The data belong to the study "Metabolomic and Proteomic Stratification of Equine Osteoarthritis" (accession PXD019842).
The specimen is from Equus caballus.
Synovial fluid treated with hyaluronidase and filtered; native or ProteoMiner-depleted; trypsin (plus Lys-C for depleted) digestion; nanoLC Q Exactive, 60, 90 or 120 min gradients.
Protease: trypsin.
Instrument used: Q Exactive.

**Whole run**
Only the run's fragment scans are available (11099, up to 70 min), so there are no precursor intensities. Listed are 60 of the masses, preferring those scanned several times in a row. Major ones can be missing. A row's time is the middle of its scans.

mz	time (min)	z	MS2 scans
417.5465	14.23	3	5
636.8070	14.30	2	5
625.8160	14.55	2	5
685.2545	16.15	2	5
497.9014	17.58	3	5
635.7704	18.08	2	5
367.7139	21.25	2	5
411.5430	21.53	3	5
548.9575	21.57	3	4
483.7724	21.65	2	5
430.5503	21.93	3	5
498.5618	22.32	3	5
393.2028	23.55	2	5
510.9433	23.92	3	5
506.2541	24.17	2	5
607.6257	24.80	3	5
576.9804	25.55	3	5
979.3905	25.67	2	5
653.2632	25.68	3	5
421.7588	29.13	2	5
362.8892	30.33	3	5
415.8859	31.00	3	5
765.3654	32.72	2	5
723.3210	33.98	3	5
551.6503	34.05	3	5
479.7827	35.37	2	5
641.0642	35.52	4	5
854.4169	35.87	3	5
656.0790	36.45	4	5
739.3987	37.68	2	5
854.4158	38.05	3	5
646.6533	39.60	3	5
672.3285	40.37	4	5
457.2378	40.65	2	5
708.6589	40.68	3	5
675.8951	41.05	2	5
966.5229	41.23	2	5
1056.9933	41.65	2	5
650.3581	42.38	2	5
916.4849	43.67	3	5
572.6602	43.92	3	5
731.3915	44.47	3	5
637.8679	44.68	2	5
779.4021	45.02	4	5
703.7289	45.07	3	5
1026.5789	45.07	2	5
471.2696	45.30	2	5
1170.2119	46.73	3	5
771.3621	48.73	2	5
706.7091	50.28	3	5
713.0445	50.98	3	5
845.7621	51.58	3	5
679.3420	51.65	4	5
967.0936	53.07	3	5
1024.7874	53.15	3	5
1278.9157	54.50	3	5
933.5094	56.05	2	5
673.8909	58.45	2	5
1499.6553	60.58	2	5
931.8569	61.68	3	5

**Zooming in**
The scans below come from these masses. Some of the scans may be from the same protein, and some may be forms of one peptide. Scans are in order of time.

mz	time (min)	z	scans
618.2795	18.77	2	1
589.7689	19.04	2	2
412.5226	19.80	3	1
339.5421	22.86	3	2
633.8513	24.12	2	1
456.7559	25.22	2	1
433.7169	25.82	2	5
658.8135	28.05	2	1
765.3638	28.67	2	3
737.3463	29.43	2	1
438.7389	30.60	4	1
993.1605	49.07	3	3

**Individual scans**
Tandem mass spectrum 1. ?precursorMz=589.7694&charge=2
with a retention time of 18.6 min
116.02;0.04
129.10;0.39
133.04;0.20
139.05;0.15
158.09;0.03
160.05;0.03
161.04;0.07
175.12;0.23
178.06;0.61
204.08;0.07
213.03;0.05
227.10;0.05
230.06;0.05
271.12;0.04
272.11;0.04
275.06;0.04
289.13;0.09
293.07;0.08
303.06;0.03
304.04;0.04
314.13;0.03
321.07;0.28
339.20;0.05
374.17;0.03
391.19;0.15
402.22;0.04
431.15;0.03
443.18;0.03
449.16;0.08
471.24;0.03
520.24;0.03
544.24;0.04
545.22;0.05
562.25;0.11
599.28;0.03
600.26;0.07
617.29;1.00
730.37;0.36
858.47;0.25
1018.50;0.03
Peptide matches:
* C(+57.02)C(+57.02)KLPESER 0.99
Protein: Albumin (ALB, P35747)
Interpreted peaks: {"133.04": "a1", "158.09": "y1-NH3", "175.12": "y1", "227.10": "int(PE)", "289.13": "int(C(+57.02)K)", "293.07": "a2", "303.06": "b2-H2O", "314.13": "int(PES)", "321.07": "b2", "374.17": "y3-NH3", "391.19": "y3", "402.22": "int(C(+57.02)KL)", "431.15": "b3-H2O", "443.18": "int(PESE)", "449.16": "b3", "520.24": "y4", "544.24": "b4-H2O", "545.22": "b4-NH3", "562.25": "b4", "599.28": "y5-H2O", "600.26": "y5-NH3", "617.29": "y5", "730.37": "y6", "858.47": "y7", "1018.50": "y8"}

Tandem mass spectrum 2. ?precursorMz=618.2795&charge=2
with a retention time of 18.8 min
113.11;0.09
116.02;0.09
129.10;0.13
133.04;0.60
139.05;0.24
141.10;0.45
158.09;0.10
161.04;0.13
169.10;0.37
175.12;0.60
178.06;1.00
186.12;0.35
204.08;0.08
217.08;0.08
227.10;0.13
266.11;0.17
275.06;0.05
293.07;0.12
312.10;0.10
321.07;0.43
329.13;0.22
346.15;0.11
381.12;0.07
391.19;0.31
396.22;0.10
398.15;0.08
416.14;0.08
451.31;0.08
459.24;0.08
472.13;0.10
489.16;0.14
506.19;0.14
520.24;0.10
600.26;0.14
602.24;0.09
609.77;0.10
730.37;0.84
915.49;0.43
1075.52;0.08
Relative to scan 1, this peptide measures about 57.02 Da heavier. Shared peaks include scan 1's b2, y1, y3, y4 and y6. Moved by the same mass: scan 1's b3 to 506.19, y7 to 915.49, y8 to 1075.52.
Peptide matches:
* C(+57.02)C(+57.02)K(+57.02)LPESER 0.90
Protein: Albumin (ALB, P35747)
Interpreted peaks: {"133.04": "a1", "158.09": "y1-NH3", "175.12": "y1", "217.08": "int(ES)", "227.10": "int(PE)", "293.07": "a2", "321.07": "b2", "346.15": "int(C(+57.02)K(+57.02))", "391.19": "y3", "459.24": "int(C(+57.02)K(+57.02)L)", "489.16": "b3-NH3", "506.19": "b3", "520.24": "y4", "600.26": "y5-NH3", "602.24": "b4-NH3", "609.77": "prec-NH3++", "730.37": "y6", "915.49": "y7", "1075.52": "y8"}

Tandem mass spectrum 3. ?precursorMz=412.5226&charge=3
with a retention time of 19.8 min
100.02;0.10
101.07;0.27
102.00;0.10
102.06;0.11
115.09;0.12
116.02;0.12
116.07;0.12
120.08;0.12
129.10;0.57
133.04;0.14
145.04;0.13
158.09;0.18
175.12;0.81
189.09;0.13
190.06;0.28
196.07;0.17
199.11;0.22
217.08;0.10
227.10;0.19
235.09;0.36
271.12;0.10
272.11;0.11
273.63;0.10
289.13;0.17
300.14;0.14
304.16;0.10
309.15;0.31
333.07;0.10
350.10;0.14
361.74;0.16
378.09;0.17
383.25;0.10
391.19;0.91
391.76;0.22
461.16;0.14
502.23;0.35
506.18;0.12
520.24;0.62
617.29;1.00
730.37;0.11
The same neutral mass as scan 2, in a different charge state. A modification may sit on another residue here, which would move the fragments between the two sites. The peaks in common include that scan's b3, y1, y3, y4 and y6.
Peptide matches:
* (+57.02)-C(+57.02)C(+57.02)KLPESER 0.90
Protein: Albumin (ALB, P35747)
Interpreted peaks: {"102.06": "imm E", "133.04": "imm C(cam)", "158.09": "y1-NH3", "175.12": "y1", "189.09": "int(ES-CO)", "190.06": "a1", "199.11": "int(PE-CO)", "217.08": "int(ES)", "227.10": "int(PE)", "289.13": "int(C(+57.02)K)", "300.14": "y5-H2O++", "304.16": "y2", "309.15": "y5++", "350.10": "a2", "378.09": "b2", "391.19": "y3", "502.23": "y4-H2O", "506.18": "b3", "520.24": "y4", "617.29": "y5", "730.37": "y6"}

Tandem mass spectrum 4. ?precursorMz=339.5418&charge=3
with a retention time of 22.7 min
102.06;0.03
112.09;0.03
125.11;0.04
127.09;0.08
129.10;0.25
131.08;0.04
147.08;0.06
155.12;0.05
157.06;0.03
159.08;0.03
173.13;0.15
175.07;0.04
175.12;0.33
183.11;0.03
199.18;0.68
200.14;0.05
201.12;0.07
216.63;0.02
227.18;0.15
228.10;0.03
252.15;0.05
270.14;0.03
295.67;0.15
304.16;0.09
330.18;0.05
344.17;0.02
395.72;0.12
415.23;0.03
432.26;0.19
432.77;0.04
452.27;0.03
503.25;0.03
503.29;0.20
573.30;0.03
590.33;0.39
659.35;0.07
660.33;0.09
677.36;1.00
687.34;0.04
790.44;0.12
Peptide matches:
* ILLSSAKER 0.99
Protein: Albumin (ALB, P35747)
Interpreted peaks: {"102.06": "imm E", "112.09": "imm R-NH3", "131.08": "int(SA-CO)", "147.08": "int(SS-CO)", "157.06": "int(SS-H2O)", "159.08": "int(SA)", "173.13": "int(LS-CO)", "175.07": "int(SS)", "175.12": "y1", "183.11": "int(LS-H2O)", "199.18": "a2", "200.14": "int(AK)", "201.12": "int(LS)", "216.63": "y3++", "227.18": "b2", "252.15": "y4++", "295.67": "y5++", "304.16": "y2", "330.18": "y6-H2O++", "395.72": "y7++", "415.23": "y3-NH3", "432.26": "y3", "452.27": "y8++", "503.29": "y4", "573.30": "y5-NH3", "590.33": "y5", "659.35": "y6-H2O", "660.33": "y6-NH3", "677.36": "y6", "790.44": "y7"}

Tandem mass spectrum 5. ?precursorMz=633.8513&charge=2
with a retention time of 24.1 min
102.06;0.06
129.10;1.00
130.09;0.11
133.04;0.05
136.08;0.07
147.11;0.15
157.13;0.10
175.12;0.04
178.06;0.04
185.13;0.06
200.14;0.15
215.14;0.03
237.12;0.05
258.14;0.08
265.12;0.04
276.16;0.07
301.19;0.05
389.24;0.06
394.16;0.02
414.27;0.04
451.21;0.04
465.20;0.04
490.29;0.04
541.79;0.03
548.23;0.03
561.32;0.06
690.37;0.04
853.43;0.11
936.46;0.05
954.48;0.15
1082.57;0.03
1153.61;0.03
Peptide matches:
* IAKTYEATLEK 0.99
Protein: Albumin (ALB, P35747)
Interpreted peaks: {"102.06": "imm E", "129.10": "y1-H2O", "130.09": "y1-NH3", "136.08": "imm Y", "147.11": "y1", "157.13": "a2", "185.13": "b2", "200.14": "int(AK)", "215.14": "int(TL)", "237.12": "int(TY-CO)", "258.14": "y2-H2O", "265.12": "int(TY)", "276.16": "y2", "301.19": "int(AKT)", "389.24": "y3", "394.16": "int(TYE)", "414.27": "b4", "465.20": "int(TYEA)", "490.29": "y4", "541.79": "y9++", "561.32": "y5", "690.37": "y6", "853.43": "y7", "936.46": "y8-H2O", "954.48": "y8", "1082.57": "y9", "1153.61": "y10"}

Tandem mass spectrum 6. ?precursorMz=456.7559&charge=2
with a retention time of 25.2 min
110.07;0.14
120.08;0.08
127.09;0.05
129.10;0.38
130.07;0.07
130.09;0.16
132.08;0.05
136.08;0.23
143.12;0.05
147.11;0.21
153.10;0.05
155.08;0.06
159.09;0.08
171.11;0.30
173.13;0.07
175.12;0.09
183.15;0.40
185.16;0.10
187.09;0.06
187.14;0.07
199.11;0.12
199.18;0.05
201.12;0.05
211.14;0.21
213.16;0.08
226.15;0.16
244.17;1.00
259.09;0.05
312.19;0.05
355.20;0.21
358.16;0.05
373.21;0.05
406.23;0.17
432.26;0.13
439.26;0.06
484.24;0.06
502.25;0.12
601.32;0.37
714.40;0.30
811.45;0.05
Peptide matches:
* TPLVEEPK 0.99
Protein: Albumin (ALB, P35747)
Interpreted peaks: {"129.10": "y1-H2O", "130.09": "y1-NH3", "147.11": "y1", "171.11": "a2", "183.15": "int(PL-CO)", "185.16": "int(LV-CO)", "199.11": "b2", "211.14": "int(PL)", "213.16": "int(LV)", "226.15": "y2-H2O", "244.17": "y2", "259.09": "int(EE)", "312.19": "b3", "355.20": "y3-H2O", "358.16": "int(VEE)", "373.21": "y3", "406.23": "y7++", "439.26": "int(PLVE)", "484.24": "y4-H2O", "502.25": "y4", "601.32": "y5", "714.40": "y6", "811.45": "y7"}

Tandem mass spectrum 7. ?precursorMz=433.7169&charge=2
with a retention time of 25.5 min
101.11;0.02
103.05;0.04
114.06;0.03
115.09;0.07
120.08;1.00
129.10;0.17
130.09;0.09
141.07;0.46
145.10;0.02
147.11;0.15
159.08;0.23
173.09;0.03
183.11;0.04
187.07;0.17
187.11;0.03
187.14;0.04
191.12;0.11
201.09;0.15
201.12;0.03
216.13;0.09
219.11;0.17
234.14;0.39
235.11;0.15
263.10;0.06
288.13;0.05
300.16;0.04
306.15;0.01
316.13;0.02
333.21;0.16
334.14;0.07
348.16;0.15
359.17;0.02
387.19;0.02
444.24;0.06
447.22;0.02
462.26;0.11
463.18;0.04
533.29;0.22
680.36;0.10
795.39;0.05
Peptide matches:
* ADFAEVSK 0.99
Protein: Albumin (ALB, P35747)
Interpreted peaks: {"101.11": "imm K", "120.08": "imm F", "129.10": "y1-H2O", "130.09": "y1-NH3", "147.11": "y1", "159.08": "a2", "173.09": "int(AE-CO)", "187.07": "b2", "187.11": "int(VS)", "191.12": "int(FA-CO)", "201.09": "int(AE)", "216.13": "y2-H2O", "219.11": "int(FA)", "234.14": "y2", "235.11": "int(DF-CO)", "263.10": "int(DF)", "300.16": "int(AEV)", "306.15": "a3", "316.13": "b3-H2O", "333.21": "y3", "334.14": "b3", "348.16": "int(FAE)", "387.19": "int(AEVS)", "444.24": "y4-H2O", "447.22": "int(FAEV)", "462.26": "y4", "463.18": "int(DFAE)", "533.29": "y5", "680.36": "y6", "795.39": "y7"}

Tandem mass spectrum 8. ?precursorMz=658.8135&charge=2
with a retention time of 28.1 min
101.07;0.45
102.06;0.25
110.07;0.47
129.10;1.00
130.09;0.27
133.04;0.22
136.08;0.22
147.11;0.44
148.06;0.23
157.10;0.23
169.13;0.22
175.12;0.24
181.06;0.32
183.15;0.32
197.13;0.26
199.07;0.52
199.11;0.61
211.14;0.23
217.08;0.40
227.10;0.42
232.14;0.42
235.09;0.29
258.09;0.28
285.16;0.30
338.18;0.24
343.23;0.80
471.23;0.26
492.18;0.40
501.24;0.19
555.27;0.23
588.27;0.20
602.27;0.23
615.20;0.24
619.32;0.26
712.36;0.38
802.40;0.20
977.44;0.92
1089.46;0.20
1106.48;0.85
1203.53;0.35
Peptide matches:
* LPESERLPC(+57.02)SE 0.99
Protein: Albumin (ALB, P35747)
Interpreted peaks: {"102.06": "imm E", "133.04": "imm C(cam)", "148.06": "y1", "183.15": "a2", "211.14": "b2", "217.08": "y2-H2O", "235.09": "y2", "492.18": "y4", "602.27": "y10++", "712.36": "b6", "977.44": "y8", "1089.46": "y9-NH3", "1106.48": "y9", "1203.53": "y10"}

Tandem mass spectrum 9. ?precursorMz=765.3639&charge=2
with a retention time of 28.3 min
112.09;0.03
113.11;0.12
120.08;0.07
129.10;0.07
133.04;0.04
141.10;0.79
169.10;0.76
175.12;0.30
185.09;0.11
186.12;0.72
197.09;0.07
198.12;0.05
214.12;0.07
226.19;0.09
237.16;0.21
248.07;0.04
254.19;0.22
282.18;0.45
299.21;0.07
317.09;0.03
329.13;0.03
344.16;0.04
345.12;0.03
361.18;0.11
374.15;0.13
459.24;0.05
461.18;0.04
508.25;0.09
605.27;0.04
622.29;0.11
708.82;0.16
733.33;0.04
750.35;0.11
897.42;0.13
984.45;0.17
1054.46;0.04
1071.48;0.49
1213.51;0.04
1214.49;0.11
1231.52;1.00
Peptide matches:
* LK(+57.02)C(+57.02)SSFQNFGER 0.85
Protein: Albumin (ALB, P35747)
Interpreted peaks: {"112.09": "imm R-NH3", "120.08": "imm F", "133.04": "imm C(cam)", "175.12": "y1", "248.07": "int(C(+57.02)S)", "282.18": "b2-NH3", "299.21": "b2", "344.16": "y3-NH3", "361.18": "y3", "459.24": "b3", "508.25": "y4", "605.27": "y5-NH3", "622.29": "y5", "708.82": "y11++", "733.33": "y6-NH3", "750.35": "y6", "897.42": "y7", "984.45": "y8", "1054.46": "y9-NH3", "1071.48": "y9", "1213.51": "y10-H2O", "1214.49": "y10-NH3", "1231.52": "y10"}

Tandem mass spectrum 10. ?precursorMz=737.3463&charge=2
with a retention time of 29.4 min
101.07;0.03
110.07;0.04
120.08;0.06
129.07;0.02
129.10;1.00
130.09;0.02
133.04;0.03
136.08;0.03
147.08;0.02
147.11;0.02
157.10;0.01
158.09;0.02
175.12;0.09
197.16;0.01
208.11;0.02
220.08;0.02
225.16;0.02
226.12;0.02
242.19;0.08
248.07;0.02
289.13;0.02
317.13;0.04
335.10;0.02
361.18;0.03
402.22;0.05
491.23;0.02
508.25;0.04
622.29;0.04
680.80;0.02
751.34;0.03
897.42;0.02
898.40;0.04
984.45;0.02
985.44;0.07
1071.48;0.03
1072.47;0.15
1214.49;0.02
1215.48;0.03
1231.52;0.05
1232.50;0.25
Compared with scan 9, this peptide measures about 56.04 Da lighter. Recurring here: that scan's y1, y3, y4 and y5. Shifted by that mass, divided by the ion's charge: that scan's y11++ to 680.80.
Peptide matches:
* LKC(+57.02)SSFQ(+0.98)NFGER 0.90
* LKC(+57.02)SSFQN(+0.98)FGER 0.10
Localization is not certain.
Protein: Albumin (ALB, P35747)
Interpreted peaks for the leading candidate: {"120.08": "imm F", "133.04": "imm C(cam)", "158.09": "y1-NH3", "175.12": "y1", "220.08": "int(C(+57.02)S-CO)", "225.16": "b2-NH3", "242.19": "b2", "248.07": "int(C(+57.02)S)", "289.13": "int(KC(+57.02))", "335.10": "int(C(+57.02)SS)", "361.18": "y3", "402.22": "b3", "491.23": "y4-NH3", "508.25": "y4", "622.29": "y5", "680.80": "y11++", "751.34": "y6", "898.40": "y7", "985.44": "y8", "1072.47": "y9", "1214.49": "y10-H2O", "1215.48": "y10-NH3", "1232.50": "y10"}

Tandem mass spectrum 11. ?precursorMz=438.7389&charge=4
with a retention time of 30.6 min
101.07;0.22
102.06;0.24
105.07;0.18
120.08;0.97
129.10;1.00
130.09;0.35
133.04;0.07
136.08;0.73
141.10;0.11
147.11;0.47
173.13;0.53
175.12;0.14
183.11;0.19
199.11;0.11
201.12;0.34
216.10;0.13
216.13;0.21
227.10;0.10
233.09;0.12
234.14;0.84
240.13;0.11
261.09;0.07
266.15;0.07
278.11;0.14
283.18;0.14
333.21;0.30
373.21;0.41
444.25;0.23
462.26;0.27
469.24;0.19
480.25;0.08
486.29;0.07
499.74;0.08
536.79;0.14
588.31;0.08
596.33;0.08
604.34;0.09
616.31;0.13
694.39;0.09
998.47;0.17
Peptide matches: none found

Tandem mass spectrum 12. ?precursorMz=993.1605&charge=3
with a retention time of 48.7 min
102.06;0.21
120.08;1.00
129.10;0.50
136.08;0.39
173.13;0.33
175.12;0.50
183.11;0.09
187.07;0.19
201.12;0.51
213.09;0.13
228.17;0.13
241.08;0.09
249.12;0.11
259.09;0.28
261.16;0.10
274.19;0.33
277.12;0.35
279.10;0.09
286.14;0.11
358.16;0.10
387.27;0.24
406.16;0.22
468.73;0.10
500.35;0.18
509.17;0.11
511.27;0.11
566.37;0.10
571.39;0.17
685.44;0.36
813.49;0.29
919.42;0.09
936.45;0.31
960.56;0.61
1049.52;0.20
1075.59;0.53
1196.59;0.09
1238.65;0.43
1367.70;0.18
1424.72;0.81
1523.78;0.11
Peptide matches:
* SLVKKNC(+47.98)DLFEEVGEYDFQNALIVR 0.40
Protein: Albumin (ALB, P35747), if the peptide is right
Interpreted peaks: {"102.06": "imm E", "120.08": "imm F", "136.08": "imm Y", "173.13": "a2", "175.12": "y1", "183.11": "b2-H2O", "187.07": "int(GE)", "201.12": "b2", "228.17": "int(VK)", "241.08": "int(EE-H2O)", "249.12": "int(FE-CO)", "259.09": "int(EE)", "261.16": "int(LF)", "274.19": "y2", "277.12": "int(FE)", "279.10": "int(YD)", "286.14": "int(EVG)", "358.16": "int(EEV)", "387.27": "y3", "406.16": "int(FEE)", "468.73": "b8++", "500.35": "y4", "509.17": "int(KNC(+47.98)D)", "571.39": "y5", "685.44": "y6", "813.49": "y7", "919.42": "b8-NH3", "936.45": "b8", "960.56": "y8", "1049.52": "b9", "1075.59": "y9", "1196.59": "b10", "1238.65": "y10", "1367.70": "y11", "1424.72": "y12", "1523.78": "y13"}

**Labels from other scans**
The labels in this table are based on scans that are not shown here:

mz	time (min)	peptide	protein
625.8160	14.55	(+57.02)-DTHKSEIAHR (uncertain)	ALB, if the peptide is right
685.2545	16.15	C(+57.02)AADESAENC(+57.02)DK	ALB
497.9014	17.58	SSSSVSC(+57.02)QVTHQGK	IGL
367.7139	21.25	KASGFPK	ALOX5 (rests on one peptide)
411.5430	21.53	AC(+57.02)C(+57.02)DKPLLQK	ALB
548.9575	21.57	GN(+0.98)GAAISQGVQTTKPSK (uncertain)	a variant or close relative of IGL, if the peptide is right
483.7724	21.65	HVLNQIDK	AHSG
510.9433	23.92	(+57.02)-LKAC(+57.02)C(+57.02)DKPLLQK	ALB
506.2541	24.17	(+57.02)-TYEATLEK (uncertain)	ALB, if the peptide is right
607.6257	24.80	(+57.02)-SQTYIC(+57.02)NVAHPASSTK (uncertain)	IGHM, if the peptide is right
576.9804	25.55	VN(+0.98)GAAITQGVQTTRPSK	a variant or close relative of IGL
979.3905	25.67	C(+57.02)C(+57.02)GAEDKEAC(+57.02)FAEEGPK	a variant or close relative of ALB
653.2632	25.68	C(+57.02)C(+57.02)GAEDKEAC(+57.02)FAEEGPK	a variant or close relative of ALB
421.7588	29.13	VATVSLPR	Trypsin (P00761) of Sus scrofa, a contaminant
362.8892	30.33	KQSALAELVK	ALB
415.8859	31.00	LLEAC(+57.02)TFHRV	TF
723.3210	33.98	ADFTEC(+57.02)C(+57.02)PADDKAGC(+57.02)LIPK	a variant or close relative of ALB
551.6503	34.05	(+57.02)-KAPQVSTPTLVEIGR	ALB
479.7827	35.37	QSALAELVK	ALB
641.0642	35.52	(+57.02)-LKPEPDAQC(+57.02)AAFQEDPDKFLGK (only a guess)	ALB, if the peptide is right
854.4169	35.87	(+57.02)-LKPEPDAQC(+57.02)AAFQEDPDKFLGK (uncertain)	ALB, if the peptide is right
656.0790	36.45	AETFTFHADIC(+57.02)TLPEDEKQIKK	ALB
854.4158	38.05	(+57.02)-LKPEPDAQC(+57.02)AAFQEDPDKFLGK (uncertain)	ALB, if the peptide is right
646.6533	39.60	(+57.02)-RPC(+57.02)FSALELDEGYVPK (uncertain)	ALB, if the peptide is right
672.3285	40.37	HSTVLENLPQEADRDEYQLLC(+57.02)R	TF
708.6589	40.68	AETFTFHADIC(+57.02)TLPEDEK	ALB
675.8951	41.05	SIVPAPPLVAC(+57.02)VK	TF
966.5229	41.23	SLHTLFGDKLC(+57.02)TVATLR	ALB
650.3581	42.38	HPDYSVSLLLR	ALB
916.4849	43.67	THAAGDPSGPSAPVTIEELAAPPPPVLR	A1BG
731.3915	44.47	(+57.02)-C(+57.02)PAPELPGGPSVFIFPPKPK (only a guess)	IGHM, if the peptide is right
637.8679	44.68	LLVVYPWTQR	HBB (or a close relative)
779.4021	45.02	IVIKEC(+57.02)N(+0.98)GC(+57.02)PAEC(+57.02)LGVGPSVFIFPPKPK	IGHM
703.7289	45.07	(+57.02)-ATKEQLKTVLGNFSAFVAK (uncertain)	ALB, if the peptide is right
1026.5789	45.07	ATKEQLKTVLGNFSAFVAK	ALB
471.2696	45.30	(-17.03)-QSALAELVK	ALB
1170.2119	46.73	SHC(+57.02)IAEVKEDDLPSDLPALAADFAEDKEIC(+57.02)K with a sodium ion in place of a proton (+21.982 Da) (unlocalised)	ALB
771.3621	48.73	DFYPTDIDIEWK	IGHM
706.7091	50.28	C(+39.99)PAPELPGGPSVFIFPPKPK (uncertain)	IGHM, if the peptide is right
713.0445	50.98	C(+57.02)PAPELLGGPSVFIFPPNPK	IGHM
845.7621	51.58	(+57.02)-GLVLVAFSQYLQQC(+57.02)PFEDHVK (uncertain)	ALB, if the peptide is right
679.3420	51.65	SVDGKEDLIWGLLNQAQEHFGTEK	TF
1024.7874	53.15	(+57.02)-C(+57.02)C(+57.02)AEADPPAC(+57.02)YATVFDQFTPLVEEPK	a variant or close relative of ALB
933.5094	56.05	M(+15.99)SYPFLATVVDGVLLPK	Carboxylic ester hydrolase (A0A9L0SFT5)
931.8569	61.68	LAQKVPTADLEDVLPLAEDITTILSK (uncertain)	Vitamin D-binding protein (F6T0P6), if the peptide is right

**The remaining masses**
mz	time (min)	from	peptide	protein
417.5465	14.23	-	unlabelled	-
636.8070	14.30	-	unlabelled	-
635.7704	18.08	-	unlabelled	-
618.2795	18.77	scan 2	C(+57.02)C(+57.02)K(+57.02)LPESER	ALB
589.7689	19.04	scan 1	C(+57.02)C(+57.02)KLPESER	ALB
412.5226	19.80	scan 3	(+57.02)-C(+57.02)C(+57.02)KLPESER	ALB
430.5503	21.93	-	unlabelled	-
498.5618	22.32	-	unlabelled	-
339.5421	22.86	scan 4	ILLSSAKER	ALB
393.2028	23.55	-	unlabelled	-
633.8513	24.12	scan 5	IAKTYEATLEK	ALB
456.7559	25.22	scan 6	TPLVEEPK	ALB
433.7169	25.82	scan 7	ADFAEVSK	ALB
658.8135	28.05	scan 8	LPESERLPC(+57.02)SE	ALB
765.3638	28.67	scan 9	LK(+57.02)C(+57.02)SSFQNFGER	ALB
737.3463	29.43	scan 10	LKC(+57.02)SSFQ(+0.98)NFGER (site uncertain)	ALB
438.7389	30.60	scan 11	unlabelled	-
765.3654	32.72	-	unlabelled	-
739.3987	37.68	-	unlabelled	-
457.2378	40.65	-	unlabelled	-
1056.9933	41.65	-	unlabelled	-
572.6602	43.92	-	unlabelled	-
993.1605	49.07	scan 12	SLVKKNC(+47.98)DLFEEVGEYDFQNALIVR (only a guess)	ALB, if the peptide is right
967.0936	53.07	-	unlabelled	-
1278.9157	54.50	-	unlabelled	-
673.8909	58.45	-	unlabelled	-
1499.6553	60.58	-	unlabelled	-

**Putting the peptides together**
- Scans 1, 2, 3, 4, 5, 6, 7, 8, 9 and 10: 7 peptides of Albumin (ALB, P35747). These scans cover residues 212-232, 249-256, 372-382, 401-408 and 460-473 of its 607 residues. Scan 12 may belong here too.